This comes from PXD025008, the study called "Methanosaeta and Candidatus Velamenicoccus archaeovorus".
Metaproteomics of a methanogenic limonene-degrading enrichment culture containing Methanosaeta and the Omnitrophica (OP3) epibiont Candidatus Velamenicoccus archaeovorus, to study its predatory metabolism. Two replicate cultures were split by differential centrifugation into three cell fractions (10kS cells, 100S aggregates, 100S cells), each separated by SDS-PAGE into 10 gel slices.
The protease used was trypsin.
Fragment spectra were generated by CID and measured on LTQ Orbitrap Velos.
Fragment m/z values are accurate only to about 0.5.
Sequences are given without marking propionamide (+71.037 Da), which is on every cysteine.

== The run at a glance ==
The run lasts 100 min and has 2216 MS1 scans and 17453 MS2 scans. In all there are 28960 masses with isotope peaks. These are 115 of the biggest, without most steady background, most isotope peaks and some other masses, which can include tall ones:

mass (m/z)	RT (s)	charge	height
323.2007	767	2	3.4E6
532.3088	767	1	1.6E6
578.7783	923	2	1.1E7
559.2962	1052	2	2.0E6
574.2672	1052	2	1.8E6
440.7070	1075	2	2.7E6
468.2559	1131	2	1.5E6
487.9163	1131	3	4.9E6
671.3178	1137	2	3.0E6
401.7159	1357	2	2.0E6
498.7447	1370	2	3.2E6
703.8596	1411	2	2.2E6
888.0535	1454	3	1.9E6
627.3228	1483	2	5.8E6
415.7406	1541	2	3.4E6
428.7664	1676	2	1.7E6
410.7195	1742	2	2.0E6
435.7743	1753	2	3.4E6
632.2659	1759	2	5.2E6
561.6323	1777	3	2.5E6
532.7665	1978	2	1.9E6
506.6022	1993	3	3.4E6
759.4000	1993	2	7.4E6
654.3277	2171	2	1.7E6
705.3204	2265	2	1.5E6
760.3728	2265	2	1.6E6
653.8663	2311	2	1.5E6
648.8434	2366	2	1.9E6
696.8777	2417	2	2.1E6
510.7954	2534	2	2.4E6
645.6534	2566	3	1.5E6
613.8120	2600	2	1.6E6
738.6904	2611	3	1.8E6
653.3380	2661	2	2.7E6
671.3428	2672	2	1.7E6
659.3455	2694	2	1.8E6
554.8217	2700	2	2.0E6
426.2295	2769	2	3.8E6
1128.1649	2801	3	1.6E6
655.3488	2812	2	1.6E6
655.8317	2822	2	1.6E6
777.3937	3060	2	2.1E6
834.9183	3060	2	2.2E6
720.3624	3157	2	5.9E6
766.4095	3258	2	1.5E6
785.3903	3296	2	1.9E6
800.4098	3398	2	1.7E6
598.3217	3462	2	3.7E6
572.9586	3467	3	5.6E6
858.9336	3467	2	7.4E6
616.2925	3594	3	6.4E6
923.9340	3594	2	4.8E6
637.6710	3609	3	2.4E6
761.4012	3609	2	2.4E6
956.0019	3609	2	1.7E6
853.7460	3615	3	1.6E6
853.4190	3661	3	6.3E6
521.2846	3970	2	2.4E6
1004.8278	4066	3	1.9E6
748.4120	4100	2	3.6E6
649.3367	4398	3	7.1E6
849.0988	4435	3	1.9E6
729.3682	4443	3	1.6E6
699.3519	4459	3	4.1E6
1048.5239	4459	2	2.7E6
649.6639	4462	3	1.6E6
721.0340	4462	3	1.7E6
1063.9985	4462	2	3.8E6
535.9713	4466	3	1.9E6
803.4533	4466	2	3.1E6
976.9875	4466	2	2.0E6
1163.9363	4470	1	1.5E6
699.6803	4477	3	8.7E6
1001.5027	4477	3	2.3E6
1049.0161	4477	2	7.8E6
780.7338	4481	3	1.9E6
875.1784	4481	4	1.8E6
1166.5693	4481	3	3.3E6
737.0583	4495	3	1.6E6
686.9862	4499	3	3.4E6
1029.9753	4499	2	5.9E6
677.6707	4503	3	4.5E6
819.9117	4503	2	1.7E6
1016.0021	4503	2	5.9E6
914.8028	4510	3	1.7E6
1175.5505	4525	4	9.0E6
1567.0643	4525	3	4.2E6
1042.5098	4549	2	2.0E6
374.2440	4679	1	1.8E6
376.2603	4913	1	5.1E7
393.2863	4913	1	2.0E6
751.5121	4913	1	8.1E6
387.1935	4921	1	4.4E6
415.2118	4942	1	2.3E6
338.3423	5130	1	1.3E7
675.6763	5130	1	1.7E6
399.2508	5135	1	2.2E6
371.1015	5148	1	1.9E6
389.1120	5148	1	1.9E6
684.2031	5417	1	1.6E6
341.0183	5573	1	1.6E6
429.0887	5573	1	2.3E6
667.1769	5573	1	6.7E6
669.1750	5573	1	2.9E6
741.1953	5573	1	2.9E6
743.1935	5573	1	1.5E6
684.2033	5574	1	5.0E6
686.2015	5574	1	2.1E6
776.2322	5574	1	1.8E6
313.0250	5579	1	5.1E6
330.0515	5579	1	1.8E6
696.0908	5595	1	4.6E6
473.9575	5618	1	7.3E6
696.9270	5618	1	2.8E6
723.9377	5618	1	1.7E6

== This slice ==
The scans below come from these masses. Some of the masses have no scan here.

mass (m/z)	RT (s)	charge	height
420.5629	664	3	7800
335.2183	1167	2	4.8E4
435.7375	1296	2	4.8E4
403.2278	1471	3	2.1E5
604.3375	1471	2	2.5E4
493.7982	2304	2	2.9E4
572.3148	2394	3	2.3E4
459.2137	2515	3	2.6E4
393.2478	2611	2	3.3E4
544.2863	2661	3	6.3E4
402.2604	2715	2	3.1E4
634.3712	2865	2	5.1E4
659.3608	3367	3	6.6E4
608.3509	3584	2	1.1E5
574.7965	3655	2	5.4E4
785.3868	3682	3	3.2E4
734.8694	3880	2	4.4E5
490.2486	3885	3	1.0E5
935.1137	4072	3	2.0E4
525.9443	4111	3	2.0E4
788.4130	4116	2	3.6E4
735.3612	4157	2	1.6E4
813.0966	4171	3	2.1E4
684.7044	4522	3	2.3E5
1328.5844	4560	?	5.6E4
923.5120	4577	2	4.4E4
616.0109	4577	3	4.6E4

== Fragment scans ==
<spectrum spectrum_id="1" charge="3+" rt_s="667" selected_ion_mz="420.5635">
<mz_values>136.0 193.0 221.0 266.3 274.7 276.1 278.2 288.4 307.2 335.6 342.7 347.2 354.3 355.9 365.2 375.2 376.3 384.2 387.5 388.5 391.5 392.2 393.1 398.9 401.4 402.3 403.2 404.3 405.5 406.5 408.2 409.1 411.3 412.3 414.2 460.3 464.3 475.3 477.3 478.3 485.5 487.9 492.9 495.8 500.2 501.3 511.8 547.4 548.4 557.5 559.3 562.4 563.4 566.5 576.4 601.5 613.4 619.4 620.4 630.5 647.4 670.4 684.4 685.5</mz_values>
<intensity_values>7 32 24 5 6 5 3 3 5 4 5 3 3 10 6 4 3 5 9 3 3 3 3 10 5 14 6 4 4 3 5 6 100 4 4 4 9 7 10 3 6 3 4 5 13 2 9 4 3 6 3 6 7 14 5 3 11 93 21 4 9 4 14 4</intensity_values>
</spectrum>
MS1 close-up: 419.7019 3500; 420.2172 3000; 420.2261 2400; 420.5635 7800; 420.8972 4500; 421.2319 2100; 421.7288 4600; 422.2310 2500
Ion assignments: 500.2 y4 | 613.4 y5 +L | 307.2 y5(2+) | 684.4 y6 +A | 342.7 y6(2+) | 566.5 y10(2+) | 477.3 b4 | 576.4 b5 +V | 647.4 b6 +A | 460.3 b4-17 | 478.3 b4+i | 501.3 y4+i | 685.5 y6+i
First choice: KGQYVALSHEK - confident

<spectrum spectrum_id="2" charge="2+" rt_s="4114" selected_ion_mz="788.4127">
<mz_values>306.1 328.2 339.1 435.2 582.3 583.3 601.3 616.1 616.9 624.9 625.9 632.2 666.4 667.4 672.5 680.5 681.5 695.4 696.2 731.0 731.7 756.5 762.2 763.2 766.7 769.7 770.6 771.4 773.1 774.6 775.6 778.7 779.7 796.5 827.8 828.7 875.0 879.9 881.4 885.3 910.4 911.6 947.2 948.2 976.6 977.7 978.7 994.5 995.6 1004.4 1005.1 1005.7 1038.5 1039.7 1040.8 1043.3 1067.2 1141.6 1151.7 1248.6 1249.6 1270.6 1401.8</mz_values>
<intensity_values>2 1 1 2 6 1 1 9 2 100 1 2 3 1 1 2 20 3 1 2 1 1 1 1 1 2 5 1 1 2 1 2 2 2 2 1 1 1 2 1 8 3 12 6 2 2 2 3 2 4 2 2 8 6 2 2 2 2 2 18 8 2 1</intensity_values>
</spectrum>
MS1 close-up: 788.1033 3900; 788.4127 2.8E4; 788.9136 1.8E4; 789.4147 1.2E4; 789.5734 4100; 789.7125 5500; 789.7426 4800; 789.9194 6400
Ion assignments: 306.1 y2 +MR | 435.2 y3 +E | 582.3 y4 +F | 695.4 y5 +I | 796.5 y6 +T | 910.4 y7 +N | 1038.5 y8 +Q | 1151.7 y9 +L | 1248.6 y10 +P | 624.9 y10(2+) | 681.5 y11(2+) +I | 666.4 b6 | 994.5 b9 +NTI | 616.1 y10-18(2+) | 583.3 y4+i | 667.4 b6+i | 911.6 y7+i | 995.6 b9+i | 1249.6 y10+i
First choice: VDIPLQNTIFEMR - confident

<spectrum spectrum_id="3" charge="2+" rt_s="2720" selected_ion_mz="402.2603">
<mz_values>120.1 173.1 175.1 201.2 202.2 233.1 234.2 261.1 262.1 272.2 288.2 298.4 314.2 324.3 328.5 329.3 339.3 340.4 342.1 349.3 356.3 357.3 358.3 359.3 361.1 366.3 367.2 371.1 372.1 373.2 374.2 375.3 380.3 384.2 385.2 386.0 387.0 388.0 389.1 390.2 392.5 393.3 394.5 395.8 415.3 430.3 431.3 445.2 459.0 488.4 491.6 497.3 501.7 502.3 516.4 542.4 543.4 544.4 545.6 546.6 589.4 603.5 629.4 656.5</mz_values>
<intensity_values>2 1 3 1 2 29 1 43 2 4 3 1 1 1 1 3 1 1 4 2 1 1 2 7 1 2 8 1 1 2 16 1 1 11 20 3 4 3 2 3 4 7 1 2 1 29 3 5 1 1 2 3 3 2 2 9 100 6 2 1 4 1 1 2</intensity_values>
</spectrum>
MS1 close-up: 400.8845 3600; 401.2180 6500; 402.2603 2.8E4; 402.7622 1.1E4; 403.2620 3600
Ion assignments: 175.1 y1 +R | 288.2 y2 +I | 359.3 y3 +A | 430.3 y4 +A | 543.4 y5 +I | 272.2 y5(2+) | 261.1 b2 +FL | 374.2 b3 +I | 445.2 b4 +A | 516.4 b5 +A | 342.1 y3-17 | 233.1 a2 | 393.3 precursor-18(2+) | 375.3 b3+i | 431.3 y4+i | 544.4 y5+i
First choice: FLIAAIR - confident

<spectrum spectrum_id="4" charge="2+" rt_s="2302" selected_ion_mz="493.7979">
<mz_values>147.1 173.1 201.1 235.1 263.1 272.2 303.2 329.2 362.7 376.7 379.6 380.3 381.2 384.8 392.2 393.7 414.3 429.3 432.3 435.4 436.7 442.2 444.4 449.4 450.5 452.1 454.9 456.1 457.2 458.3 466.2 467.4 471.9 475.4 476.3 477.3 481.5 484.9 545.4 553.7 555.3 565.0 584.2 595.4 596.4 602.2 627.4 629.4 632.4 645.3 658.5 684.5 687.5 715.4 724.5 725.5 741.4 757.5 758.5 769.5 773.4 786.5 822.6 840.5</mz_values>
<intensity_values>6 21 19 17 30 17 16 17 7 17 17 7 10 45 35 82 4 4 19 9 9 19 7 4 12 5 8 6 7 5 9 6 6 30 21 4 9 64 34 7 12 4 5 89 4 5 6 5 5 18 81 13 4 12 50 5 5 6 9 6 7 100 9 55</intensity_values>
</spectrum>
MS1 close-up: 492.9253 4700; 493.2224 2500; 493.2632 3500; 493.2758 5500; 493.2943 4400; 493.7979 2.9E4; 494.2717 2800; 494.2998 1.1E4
Ion assignments: 147.1 y1 +K | 303.2 y3 +GV | 432.3 y4 +E | 545.4 y5 +I | 658.5 y6 +I | 786.5 y7 +Q | 393.7 y7(2+) | 450.5 y8(2+) +L | 201.1 b2 +SL | 329.2 b3 +Q | 442.2 b4 +I | 555.3 b5 +I | 684.5 b6 +E | 741.4 b7 +G | 840.5 b8 +V | 769.5 y7-17 | 822.6 b8-18 | 173.1 a2 | 484.9 precursor-18(2+)
First choice: SLQIIEGVK - confident

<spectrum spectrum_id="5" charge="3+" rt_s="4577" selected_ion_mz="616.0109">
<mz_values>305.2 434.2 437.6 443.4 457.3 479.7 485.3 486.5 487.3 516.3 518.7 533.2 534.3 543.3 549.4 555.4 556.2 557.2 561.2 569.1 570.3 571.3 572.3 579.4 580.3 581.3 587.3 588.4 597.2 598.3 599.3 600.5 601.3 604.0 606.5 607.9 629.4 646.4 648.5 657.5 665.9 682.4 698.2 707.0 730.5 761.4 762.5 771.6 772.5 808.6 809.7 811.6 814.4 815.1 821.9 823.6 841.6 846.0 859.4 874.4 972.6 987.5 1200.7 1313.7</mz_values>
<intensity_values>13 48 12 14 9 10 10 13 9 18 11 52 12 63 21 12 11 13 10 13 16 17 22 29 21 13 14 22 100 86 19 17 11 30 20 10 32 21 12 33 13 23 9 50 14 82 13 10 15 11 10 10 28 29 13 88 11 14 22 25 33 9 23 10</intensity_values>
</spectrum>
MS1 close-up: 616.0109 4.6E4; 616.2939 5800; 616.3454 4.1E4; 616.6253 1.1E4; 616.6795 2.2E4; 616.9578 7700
Ion assignments: 305.2 y3 +TGK | 434.2 y4 +E | 533.2 y5 +V | 646.4 y6 +L | 761.4 y7 +D | 874.4 y8 +I | 987.5 y9 +L | 665.9 y12(2+) +LTE | 823.6 y15(2+) +PAF | 516.3 b5 | 629.4 b6 +L | 859.4 b8 +TE | 972.6 b9 +L | 543.3 b10(2+) +I | 1200.7 b11 +D | 1313.7 b12 +L | 657.5 b12(2+) | 707.0 b13(2+) +V | 771.6 b14(2+) +E | 821.9 b15(2+) +T | 648.5 b12-18(2+) | 730.5 b7 or y13-18(2+) | 534.3 y5+i | 762.5 y7+i
First choice: LSPAFLTELIDLVETGK - confident

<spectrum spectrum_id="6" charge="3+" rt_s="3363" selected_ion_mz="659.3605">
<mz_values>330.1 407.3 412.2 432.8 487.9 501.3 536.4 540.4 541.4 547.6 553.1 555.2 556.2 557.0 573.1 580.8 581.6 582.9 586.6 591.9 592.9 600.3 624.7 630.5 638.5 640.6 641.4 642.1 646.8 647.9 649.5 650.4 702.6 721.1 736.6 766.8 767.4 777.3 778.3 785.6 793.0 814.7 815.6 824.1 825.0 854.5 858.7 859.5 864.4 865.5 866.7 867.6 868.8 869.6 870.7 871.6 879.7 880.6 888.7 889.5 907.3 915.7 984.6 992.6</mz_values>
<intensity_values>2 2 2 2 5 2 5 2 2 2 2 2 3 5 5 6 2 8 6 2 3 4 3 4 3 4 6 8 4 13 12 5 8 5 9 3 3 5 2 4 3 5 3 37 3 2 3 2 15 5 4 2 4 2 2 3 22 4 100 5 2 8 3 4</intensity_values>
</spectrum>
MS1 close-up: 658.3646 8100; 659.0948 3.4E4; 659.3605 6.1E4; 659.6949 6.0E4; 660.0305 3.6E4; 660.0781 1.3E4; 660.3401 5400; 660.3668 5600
Ion assignments: 407.3 y3 +FLK | 536.4 y4 +E | 649.5 y5 +I | 864.4 y7 +SQ | 992.6 y8 +Q | 702.6 y12(2+) | 824.1 y14(2+) +NE | 888.7 y15(2+) +E | 330.1 b3 +SLE | 871.6 b8 | 984.6 b9 +L | 879.7 y15-18(2+) | 650.4 y5+i | 865.5 y7+i
First choice: SLENEKLGLQSQIEFLK - confident

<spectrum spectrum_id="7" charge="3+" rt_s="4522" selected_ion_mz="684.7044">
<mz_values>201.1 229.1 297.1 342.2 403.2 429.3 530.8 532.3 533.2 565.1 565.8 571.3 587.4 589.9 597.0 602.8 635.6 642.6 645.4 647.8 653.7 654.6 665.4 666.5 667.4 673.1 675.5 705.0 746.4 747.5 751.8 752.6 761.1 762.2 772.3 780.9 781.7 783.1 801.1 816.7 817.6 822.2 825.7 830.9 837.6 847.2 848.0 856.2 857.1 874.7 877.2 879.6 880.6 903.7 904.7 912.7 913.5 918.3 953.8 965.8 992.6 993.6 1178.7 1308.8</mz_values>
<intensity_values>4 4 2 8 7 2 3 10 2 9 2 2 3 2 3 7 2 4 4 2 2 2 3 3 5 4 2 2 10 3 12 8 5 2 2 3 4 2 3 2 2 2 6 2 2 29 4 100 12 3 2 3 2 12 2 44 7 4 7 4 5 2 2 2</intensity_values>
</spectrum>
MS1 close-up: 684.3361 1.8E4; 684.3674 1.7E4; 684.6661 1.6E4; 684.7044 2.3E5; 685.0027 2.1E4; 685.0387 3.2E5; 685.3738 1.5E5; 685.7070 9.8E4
Ion assignments: 403.2 y4 | 532.3 y5 +E | 645.4 y6 +I | 746.4 y7 +T | 530.8 y9(2+) +WQ | 587.4 y10(2+) +L | 856.2 y15(2+) | 912.7 y16(2+) +L | 229.1 b2 +DI | 342.2 b3 +L | 665.4 b6 +PPE | 879.6 b8 +TI | 992.6 b9 +L | 1178.7 b10 +W | 761.1 b13(2+) +QTI | 953.8 b17(2+) | 847.2 y15-18(2+) | 903.7 y16-18(2+) | 751.8 b13-18(2+) | 533.2 y5+i | 747.5 y7+i | 880.6 b8+i | 993.6 b9+i
First choice: DILPPETILWQTIEGQAK - confident

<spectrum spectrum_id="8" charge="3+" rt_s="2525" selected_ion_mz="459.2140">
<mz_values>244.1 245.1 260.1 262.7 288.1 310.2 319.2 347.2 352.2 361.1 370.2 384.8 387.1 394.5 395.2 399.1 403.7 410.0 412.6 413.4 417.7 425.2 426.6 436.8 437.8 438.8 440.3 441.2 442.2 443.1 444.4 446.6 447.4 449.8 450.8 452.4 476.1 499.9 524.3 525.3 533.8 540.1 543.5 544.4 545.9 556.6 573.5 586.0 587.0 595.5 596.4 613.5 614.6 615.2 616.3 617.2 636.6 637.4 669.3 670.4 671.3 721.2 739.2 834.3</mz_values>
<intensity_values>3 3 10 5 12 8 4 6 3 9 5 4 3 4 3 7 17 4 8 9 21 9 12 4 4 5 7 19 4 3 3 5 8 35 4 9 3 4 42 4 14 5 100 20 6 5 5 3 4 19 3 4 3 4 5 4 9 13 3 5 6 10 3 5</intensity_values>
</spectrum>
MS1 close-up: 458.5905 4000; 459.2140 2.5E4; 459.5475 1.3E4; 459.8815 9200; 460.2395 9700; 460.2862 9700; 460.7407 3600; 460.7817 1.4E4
Ion assignments: 310.2 y2 +YK | 425.2 y3 +D | 524.3 y4 +V | 637.4 y5 +L | 319.2 y5(2+) | 412.6 y6(2+) +W | 595.5 y9(2+) +HND | 739.2 b6 | 426.6 b7(2+) +L | 533.8 b9(2+) +VD | 721.2 b6-18 | 361.1 b6-18(2+) | 417.7 b7-18(2+) | 525.3 y4+i
First choice: EGHNDWLVDYK - confident

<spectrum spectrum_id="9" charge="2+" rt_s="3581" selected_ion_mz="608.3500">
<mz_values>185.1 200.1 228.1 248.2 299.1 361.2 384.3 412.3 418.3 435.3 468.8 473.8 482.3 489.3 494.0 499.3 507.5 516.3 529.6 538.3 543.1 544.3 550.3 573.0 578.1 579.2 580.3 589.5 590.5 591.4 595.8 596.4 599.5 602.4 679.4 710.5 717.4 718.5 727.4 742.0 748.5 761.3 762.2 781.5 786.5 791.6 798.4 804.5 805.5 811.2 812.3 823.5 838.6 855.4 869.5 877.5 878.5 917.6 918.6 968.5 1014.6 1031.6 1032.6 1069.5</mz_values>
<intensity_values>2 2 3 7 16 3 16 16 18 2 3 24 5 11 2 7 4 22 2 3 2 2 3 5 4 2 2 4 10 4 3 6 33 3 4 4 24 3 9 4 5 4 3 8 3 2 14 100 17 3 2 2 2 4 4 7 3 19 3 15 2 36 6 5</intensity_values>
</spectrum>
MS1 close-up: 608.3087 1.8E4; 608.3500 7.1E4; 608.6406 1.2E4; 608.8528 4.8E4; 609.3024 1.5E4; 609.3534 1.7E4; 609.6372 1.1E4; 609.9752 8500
Ion assignments: 248.2 y2 +TK | 361.2 y3 +L | 418.3 y4 +G | 489.3 y5 +A | 602.4 y6 +L | 717.4 y7 +D | 804.5 y8 +S | 917.6 y9 +I | 1031.6 y10 +N | 516.3 y10(2+) | 185.1 b2 +AL | 299.1 b3 +N | 412.3 b4 +I | 499.3 b5 +S | 727.4 b7 +DL | 798.4 b8 +A | 968.5 b10 +GL | 1069.5 b11 +T | 786.5 y8-18 | 1014.6 y10-17 | 482.3 b5-17 | 596.4 b6-18 | 781.5 b8-17 | 384.3 a4 | 599.5 precursor-18(2+) | 718.5 y7+i | 805.5 y8+i | 918.6 y9+i | 1032.6 y10+i
First choice: ALNISDLAGLTK - confident

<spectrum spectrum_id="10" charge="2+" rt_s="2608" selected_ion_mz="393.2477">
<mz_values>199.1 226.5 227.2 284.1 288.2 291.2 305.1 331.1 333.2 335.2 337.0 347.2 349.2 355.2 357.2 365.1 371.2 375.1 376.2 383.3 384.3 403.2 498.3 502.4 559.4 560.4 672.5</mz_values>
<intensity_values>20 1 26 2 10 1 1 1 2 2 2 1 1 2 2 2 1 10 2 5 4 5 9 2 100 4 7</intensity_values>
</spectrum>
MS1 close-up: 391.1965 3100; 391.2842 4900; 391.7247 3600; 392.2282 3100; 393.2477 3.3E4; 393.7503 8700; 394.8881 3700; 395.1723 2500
Ion assignments: 288.2 y2 +IR | 403.2 y3 +D | 559.4 y5 +GV | 672.5 y6 +L | 227.2 b2 +IL | 383.3 b4 +GV | 498.3 b5 +D | 199.1 a2 | 560.4 y5+i
First choice: ILGVDIR - confident

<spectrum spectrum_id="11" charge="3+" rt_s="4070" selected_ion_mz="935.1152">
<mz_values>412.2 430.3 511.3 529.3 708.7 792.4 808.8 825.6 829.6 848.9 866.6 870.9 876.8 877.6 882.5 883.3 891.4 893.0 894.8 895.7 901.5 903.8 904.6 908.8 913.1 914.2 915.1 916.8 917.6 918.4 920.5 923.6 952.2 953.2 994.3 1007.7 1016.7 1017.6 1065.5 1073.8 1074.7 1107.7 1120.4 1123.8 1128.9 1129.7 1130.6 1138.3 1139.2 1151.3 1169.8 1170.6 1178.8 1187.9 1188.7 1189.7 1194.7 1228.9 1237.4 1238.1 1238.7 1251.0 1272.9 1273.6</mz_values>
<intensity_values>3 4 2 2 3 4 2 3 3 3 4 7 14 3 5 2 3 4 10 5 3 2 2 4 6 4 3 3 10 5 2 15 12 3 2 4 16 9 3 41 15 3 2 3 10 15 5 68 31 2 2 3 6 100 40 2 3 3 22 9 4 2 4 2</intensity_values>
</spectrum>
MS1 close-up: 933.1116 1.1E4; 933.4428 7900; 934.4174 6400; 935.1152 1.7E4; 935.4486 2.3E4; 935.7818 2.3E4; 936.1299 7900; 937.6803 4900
Ion assignments: 1128.9 y10 | 708.7 y13(2+) +GMV | 894.8 y17(2+) | 952.2 y18(2+) +D | 1138.3 y21(2+) +ENE | 1187.9 y22(2+) +V | 1237.4 y23(2+) +V | 876.8 y25-18(3+) | 1016.7 b10 or y19(2+) | 1073.8 b11 or y20(2+)
First choice: ASTAVVENEDGDTVGMVSVLSDITHEK - fairly confident

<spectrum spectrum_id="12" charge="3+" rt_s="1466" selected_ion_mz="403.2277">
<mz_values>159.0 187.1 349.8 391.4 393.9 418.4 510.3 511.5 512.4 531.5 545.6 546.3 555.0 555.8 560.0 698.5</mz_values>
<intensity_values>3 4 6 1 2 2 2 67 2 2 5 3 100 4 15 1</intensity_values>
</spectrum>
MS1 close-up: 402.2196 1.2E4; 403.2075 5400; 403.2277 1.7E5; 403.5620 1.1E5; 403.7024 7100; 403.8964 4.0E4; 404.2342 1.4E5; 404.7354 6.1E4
Ion assignments: 698.5 y6 | 349.8 y6(2+) | 511.5 y9(2+) +GEH | 555.0 y10(2+) +S | 187.1 b2 +VS | 510.3 b5 +GEH | 531.5 b10(2+) | 159.0 a2
First choice: VSGEHPILIDK - confident

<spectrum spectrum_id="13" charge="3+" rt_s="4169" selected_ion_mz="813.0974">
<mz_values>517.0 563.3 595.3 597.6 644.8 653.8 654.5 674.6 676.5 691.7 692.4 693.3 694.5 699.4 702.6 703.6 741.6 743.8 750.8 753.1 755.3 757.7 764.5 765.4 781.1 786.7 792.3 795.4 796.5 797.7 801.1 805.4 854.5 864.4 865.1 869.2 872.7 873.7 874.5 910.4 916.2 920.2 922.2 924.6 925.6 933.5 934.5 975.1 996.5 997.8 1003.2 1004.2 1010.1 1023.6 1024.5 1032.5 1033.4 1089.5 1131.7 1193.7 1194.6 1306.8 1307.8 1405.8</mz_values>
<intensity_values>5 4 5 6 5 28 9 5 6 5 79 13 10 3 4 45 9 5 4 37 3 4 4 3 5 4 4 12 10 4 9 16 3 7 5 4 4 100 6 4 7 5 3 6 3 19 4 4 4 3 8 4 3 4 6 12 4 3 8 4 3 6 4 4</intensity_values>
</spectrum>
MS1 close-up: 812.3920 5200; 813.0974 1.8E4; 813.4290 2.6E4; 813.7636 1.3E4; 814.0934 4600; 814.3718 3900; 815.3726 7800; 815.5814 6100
Ion assignments: 595.3 y5 | 692.4 y6 +P | 805.4 y7 +L | 933.5 y8 +Q | 1032.5 y9 +V | 1131.7 y10 +V | 1193.7 b11 | 1306.8 b12 +I | 653.8 b12(2+) | 1405.8 b13 +V | 703.6 b13(2+) | 753.1 b14(2+) +V | 873.7 b16(2+) +QL | 922.2 b17(2+) +P | 563.3 b5-18 | 676.5 b6-18 | 693.3 y6+i | 934.5 y8+i | 1033.4 y9+i | 1194.6 b11+i | 1307.8 b12+i
First choice: EPLIQIQGADQIVVQLPGM[+15.9949]TDR - fairly confident

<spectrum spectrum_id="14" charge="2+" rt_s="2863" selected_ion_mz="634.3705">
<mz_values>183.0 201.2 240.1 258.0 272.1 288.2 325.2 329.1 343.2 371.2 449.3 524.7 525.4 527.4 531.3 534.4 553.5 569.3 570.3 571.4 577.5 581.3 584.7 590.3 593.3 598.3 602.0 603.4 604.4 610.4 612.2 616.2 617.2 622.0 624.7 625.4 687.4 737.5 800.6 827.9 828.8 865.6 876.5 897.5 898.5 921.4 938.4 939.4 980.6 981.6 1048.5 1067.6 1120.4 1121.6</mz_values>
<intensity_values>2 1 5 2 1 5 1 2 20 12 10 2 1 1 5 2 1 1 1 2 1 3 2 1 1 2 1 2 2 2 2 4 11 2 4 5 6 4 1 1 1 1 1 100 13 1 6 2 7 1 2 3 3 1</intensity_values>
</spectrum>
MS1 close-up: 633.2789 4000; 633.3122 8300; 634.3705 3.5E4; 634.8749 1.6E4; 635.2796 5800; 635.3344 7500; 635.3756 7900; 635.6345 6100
Ion assignments: 288.2 y2 +IR | 531.3 y5 +GAD | 687.4 y7 +GV | 897.5 y9 +PI | 449.3 y9(2+) | 1067.6 y11 +GI | 371.2 b4 | 581.3 b6 +PI | 737.5 b8 +GV | 980.6 b11 +GAD | 240.1 b3-18 | 343.2 a4 | 625.4 precursor-18(2+) | 898.5 y9+i | 981.6 b11+i
First choice: VTGIPIGVGADIR - confident

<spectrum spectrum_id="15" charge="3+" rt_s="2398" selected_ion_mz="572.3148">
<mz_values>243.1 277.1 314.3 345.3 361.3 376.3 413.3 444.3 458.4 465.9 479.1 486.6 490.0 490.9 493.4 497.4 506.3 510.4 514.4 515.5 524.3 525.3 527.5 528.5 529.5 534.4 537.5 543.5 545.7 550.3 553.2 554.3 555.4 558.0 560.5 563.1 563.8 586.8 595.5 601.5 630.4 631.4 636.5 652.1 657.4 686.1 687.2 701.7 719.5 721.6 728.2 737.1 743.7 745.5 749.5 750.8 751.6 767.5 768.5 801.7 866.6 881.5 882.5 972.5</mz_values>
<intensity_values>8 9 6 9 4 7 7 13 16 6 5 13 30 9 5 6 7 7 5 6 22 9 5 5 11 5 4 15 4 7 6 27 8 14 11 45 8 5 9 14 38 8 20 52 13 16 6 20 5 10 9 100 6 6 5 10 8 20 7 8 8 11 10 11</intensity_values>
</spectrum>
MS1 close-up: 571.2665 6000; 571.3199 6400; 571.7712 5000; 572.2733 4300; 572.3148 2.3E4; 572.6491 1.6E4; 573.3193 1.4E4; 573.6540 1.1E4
Ion assignments: 345.3 y3 +AVR | 444.3 y4 +V | 630.4 y6 +GE | 743.7 y7 +L | 529.5 y10(2+) +KDA | 558.0 y11(2+) +G | 652.1 y13(2+) +TS | 701.7 y14(2+) +V | 737.1 y15(2+) +A | 801.7 y16(2+) +E | 243.1 b2 +IE | 314.3 b3 +A | 413.3 b4 +V | 514.4 b5 +T | 972.5 b10 | 543.5 b11(2+) +L | 636.5 b13(2+) +GE | 686.1 b14(2+) +V | 721.6 b15(2+) +A | 563.1 b12-18(2+) | 601.5 y12(2+) or b6 | 631.4 y6+i
First choice: IEAVTSGKDALGEVAVR - confident

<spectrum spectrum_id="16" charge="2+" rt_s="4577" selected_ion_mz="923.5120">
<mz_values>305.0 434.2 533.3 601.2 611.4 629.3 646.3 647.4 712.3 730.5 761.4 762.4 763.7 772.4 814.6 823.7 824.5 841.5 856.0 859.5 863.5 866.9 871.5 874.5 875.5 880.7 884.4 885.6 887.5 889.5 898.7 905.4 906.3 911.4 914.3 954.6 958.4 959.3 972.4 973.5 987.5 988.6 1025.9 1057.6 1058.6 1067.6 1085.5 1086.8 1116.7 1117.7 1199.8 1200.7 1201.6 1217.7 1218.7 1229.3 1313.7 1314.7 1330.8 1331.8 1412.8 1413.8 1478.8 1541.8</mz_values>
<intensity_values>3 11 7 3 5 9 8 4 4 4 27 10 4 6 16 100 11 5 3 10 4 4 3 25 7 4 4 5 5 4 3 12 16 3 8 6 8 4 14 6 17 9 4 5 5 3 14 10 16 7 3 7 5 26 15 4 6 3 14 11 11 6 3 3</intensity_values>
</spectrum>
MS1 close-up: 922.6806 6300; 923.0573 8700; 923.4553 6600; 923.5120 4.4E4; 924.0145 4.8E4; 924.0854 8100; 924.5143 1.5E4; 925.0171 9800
The same neutral mass as scan 5, at another charge and at about the same time. The peaks in common include that scan's y3, y4, y5, y6, y7, y8, y9 and y15(2+).
Ion assignments: 305.0 y3 +TGK | 434.2 y4 +E | 533.3 y5 +V | 646.3 y6 +L | 761.4 y7 +D | 874.5 y8 +I | 987.5 y9 +L | 1116.7 y10 +E | 1217.7 y11 +T | 1330.8 y12 +L | 823.7 y15(2+) +PAF | 866.9 y16(2+) +S | 629.3 b6 | 730.5 b7 +T | 859.5 b8 +E | 972.4 b9 +L | 1085.5 b10 +I | 1200.7 b11 +D | 1412.8 b13 +LV | 1541.8 b14 +E | 814.6 y15-18(2+) | 611.4 b6-18 | 712.3 b7-18 | 841.5 b8-18 | 954.6 b9-18 | 1067.6 b10-18 | 1057.6 a10 | 647.4 y6+i | 762.4 y7+i | 875.5 y8+i | 973.5 b9+i | 988.6 y9+i | 1117.7 y10+i | 1201.6 b11+i | 1218.7 y11+i | 1331.8 y12+i | 1413.8 b13+i
First choice: LSPAFLTELIDLVETGK - confident

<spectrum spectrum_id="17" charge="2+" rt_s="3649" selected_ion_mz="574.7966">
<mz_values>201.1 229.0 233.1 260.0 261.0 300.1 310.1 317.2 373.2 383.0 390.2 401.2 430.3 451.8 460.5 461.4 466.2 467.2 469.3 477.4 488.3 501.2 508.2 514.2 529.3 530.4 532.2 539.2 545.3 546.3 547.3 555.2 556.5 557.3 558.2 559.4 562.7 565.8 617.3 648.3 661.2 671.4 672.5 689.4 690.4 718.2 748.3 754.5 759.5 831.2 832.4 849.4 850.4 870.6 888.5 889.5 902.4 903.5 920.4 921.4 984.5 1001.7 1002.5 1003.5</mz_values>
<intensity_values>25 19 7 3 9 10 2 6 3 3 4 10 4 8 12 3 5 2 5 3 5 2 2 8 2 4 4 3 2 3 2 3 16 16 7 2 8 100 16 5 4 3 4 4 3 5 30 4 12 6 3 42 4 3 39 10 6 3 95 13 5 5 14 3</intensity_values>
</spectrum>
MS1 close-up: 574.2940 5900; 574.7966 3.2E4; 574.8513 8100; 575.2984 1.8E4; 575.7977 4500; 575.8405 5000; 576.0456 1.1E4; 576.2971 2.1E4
Ion assignments: 260.0 y2 +IK | 488.3 y4 +DL | 617.3 y5 +E | 748.3 y6 +M | 849.4 y7 +T | 920.4 y8 +A | 229.0 b2 +DI | 300.1 b3 +A | 401.2 b4 +T | 532.2 b5 +M | 661.2 b6 +E | 1002.5 b9 +DLI | 902.4 y8-18 | 451.8 y8-18(2+) | 514.2 b5-18 | 984.5 b9-18 | 201.1 a2 | 565.8 precursor-18(2+) | 850.4 y7+i | 903.5 y8-18+i | 921.4 y8+i | 1003.5 b9+i
First choice: DIATMEDLIK - confident

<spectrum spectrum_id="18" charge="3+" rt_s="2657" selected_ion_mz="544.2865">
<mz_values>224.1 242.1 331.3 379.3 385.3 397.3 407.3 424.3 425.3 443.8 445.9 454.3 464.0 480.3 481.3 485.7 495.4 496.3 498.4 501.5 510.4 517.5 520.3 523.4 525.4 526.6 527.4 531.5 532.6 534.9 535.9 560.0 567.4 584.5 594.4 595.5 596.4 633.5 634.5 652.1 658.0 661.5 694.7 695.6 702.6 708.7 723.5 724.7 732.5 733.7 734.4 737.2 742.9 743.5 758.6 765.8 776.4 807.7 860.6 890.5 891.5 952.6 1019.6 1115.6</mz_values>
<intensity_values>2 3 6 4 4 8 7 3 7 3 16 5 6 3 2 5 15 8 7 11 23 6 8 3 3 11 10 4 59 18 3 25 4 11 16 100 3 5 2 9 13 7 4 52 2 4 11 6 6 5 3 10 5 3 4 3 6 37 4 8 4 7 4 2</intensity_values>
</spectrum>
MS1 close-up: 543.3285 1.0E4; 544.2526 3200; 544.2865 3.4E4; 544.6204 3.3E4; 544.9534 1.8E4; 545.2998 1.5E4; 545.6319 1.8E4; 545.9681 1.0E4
Ion assignments: 385.3 y3 +THK | 498.4 y4 +L | 661.5 y5 +Y | 776.4 y6 +D | 890.5 y7 +N | 445.9 y7(2+) | 1019.6 y8 +E | 510.4 y8(2+) | 560.0 y9(2+) +V | 595.5 y10(2+) +A | 652.1 y11(2+) +I | 695.6 y12(2+) +S | 242.1 b2 +QL | 485.7 b9(2+) | 567.4 b10(2+) +Y | 480.3 y4-18 | 224.1 b2-18 | 424.3 b4-18 | 425.3 b4-17 | 495.4 b5-18 | 594.4 b6-18 | 723.5 b7-18 | 501.5 y8-18(2+) or y13(3+) | 724.7 b7-18+i | 891.5 y7+i
First choice: QLSIAVENDYLTHK - confident

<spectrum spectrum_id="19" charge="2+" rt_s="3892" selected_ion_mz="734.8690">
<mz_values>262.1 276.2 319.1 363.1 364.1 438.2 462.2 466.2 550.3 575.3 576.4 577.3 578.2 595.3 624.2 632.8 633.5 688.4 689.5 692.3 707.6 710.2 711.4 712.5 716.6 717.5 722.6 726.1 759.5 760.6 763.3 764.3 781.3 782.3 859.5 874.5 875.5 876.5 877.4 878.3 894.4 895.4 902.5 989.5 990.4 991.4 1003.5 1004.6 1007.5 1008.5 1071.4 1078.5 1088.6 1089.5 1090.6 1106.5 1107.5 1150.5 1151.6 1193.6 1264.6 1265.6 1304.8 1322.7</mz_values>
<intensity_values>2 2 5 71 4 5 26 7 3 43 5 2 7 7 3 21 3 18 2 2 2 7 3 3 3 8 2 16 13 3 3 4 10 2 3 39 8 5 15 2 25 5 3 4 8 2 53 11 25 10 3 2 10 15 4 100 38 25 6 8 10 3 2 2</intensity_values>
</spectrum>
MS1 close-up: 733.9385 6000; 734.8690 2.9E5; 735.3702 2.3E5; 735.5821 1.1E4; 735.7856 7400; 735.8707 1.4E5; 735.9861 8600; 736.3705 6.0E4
Ion assignments: 276.2 y2 +EK | 363.1 y3 +S | 462.2 y4 +V | 575.3 y5 +L | 688.4 y6 +I | 759.5 y7 +A | 874.5 y8 +D | 1003.5 y9 +E | 1150.5 y10 +F | 1264.6 y11 +N | 632.8 y11(2+) | 319.1 b3 +GFN | 466.2 b4 +F | 595.3 b5 +E | 710.2 b6 +D | 781.3 b7 +A | 894.4 b8 +I | 1007.5 b9 +L | 1106.5 b10 +V | 1193.6 b11 +S | 1322.7 b12 +E | 578.2 b5-17 | 692.3 b6-18 | 763.3 b7-18 | 764.3 b7-17 | 877.4 b8-17 | 989.5 b9-18 | 990.4 b9-17 | 1088.6 b10-18 | 1089.5 b10-17 | 438.2 a4 | 1078.5 a10 | 726.1 precursor-18(2+) | 364.1 y3+i | 576.4 y5+i | 689.5 y6+i | 760.6 y7+i | 782.3 b7+i | 875.5 y8+i | 878.3 b8-17+i | 895.4 b8+i | 991.4 b9-17+i | 1004.6 y9+i | 1008.5 b9+i | 1090.6 b10-17+i | 1107.5 b10+i | 1151.6 y10+i | 1265.6 y11+i
First choice: GFNFEDAILVSEK - confident

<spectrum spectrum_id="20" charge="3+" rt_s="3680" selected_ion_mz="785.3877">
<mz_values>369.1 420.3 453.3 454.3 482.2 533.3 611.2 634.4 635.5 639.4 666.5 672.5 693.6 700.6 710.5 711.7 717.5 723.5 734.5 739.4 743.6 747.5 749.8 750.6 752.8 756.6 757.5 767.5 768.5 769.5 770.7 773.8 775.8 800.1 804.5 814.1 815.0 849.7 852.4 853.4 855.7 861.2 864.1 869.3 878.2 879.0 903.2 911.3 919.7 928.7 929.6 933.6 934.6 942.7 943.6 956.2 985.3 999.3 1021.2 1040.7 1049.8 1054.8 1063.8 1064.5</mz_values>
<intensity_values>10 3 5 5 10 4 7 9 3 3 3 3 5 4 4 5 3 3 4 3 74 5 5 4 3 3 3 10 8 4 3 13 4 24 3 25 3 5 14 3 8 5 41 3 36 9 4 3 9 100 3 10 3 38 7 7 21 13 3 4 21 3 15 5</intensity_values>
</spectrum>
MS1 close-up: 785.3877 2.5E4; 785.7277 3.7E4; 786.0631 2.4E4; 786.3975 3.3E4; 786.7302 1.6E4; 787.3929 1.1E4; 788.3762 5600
Ion assignments: 420.3 y4 | 533.3 y5 +L | 634.4 y6 +T | 747.5 y7 +I | 933.6 y8 +W | 814.1 y15(2+) | 878.2 y17(2+) +GA | 942.7 y18(2+) +E | 999.3 y19(2+) +I | 1063.8 y20(2+) +E | 804.5 b15(2+) | 453.3 b4-18 | 635.5 y6+i | 934.6 y8+i
First choice: EVEIEGAGALHEGEWITLN[+0.9840]GTK - fairly confident

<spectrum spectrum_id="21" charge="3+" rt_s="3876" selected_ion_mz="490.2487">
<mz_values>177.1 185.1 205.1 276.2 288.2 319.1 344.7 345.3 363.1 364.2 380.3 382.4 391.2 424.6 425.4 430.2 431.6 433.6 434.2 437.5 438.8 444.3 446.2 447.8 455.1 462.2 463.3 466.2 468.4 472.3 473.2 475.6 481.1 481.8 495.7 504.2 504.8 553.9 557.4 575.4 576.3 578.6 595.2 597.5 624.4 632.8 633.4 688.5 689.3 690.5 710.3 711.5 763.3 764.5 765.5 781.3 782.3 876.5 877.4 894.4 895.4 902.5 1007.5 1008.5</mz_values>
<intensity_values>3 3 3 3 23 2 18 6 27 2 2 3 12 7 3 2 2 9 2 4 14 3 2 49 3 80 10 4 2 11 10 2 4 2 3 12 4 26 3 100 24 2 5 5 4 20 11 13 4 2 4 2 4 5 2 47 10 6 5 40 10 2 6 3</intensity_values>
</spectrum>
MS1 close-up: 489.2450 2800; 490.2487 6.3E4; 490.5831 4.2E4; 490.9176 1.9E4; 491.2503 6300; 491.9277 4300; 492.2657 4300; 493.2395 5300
Same neutral mass as scan 19, at another charge and at about the same time. Recurring here: that scan's b8, b9, y2, y3, y4, y5, y6 and y11(2+).
Ion assignments: 276.2 y2 +EK | 363.1 y3 +S | 462.2 y4 +V | 575.4 y5 +L | 288.2 y5(2+) | 688.5 y6 +I | 344.7 y6(2+) | 380.3 y7(2+) +A | 632.8 y11(2+) | 205.1 b2 +GF | 319.1 b3 +N | 466.2 b4 +F | 595.2 b5 +E | 710.3 b6 +D | 781.3 b7 +A | 391.2 b7(2+) | 894.4 b8 +I | 447.8 b8(2+) | 1007.5 b9 +L | 504.2 b9(2+) | 553.9 b10(2+) +V | 597.5 b11(2+) +S | 444.3 y4-18 | 557.4 y5-18 | 763.3 b7-18 | 438.8 b8-18(2+) | 177.1 a2 | 364.2 y3+i | 463.3 y4+i | 576.3 y5+i | 689.3 y6+i | 782.3 b7+i | 895.4 b8+i | 1008.5 b9+i
First choice: GFNFEDAILVSEK - confident

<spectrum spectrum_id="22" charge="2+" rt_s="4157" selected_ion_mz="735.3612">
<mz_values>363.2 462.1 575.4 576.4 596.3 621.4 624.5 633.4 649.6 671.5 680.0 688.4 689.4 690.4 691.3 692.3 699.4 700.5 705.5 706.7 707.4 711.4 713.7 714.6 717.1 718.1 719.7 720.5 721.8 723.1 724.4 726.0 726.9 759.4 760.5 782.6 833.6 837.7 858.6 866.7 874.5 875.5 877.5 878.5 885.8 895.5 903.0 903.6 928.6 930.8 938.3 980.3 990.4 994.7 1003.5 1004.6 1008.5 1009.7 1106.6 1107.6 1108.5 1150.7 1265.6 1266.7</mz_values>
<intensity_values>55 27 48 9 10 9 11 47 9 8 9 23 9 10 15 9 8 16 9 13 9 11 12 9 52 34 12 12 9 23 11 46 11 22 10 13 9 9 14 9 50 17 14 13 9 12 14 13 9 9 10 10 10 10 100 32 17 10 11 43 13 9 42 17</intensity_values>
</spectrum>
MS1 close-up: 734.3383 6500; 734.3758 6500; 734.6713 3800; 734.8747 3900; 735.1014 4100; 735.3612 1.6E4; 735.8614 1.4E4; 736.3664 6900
Against scan 21, the neutral mass is about 0.98 Da heavier. Shared peaks include that scan's y3, y4, y5 and y6.
Ion assignments: 363.2 y3 +SEK | 462.1 y4 +V | 575.4 y5 +L | 688.4 y6 +I | 759.4 y7 +A | 874.5 y8 +D | 1003.5 y9 +E | 1150.7 y10 +F | 1265.6 y11 +N[+0.9840] | 633.4 y11(2+) | 596.3 b5 | 711.4 b6 +D | 895.5 b8 +AI | 1008.5 b9 +L | 1107.6 b10 +V | 990.4 b9-18 | 726.0 precursor-18(2+) | 576.4 y5+i | 689.4 y6+i | 760.5 y7+i | 875.5 y8+i | 1004.6 y9+i | 1009.7 b9+i | 1108.5 b10+i | 1266.7 y11+i
First choice: GFN[+0.9840]FEDAILVSEK - confident

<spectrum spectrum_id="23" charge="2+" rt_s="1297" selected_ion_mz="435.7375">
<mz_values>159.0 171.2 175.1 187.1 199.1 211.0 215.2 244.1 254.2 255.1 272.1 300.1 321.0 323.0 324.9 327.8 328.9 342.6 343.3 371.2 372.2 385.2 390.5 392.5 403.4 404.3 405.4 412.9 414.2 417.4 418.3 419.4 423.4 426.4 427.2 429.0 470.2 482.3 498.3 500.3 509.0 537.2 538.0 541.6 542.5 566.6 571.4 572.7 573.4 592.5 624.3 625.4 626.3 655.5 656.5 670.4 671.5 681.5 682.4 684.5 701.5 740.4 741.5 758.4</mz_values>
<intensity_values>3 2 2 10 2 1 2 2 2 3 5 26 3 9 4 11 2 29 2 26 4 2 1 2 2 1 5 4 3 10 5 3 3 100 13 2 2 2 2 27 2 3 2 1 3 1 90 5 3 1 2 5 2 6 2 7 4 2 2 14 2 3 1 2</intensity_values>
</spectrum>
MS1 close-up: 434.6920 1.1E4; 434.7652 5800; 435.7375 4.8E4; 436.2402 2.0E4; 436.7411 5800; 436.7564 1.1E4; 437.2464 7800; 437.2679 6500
Ion assignments: 500.3 y4 | 571.4 y5 +A | 684.5 y6 +I | 342.6 y6(2+) | 187.1 b2 +DA | 300.1 b3 +I | 159.0 a2 | 371.2 b4 or y3 | 426.4 precursor-18(2+)
First choice: DAIAEPVR - confident

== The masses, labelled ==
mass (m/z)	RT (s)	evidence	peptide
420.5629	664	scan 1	KGQYVALSHEK
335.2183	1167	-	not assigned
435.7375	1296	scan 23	DAIAEPVR
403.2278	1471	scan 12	VSGEHPILIDK
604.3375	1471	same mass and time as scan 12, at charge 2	VSGEHPILIDK
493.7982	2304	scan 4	SLQIIEGVK
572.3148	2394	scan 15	IEAVTSGKDALGEVAVR
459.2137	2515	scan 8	EGHNDWLVDYK
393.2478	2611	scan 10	ILGVDIR
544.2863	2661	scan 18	QLSIAVENDYLTHK
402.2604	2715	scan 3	FLIAAIR
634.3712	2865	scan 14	VTGIPIGVGADIR
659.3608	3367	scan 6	SLENEKLGLQSQIEFLK
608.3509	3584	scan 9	ALNISDLAGLTK
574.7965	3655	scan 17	DIATMEDLIK
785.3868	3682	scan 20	EVEIEGAGALHEGEWITLN[+0.9840]GTK
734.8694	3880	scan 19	GFNFEDAILVSEK
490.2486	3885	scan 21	GFNFEDAILVSEK
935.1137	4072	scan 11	ASTAVVENEDGDTVGMVSVLSDITHEK
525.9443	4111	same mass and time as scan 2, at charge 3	VDIPLQNTIFEMR
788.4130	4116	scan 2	VDIPLQNTIFEMR
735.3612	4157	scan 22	GFN[+0.9840]FEDAILVSEK
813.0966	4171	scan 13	EPLIQIQGADQIVVQLPGM[+15.9949]TDR
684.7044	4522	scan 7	DILPPETILWQTIEGQAK
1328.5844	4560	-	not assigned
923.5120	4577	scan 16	LSPAFLTELIDLVETGK
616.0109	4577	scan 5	LSPAFLTELIDLVETGK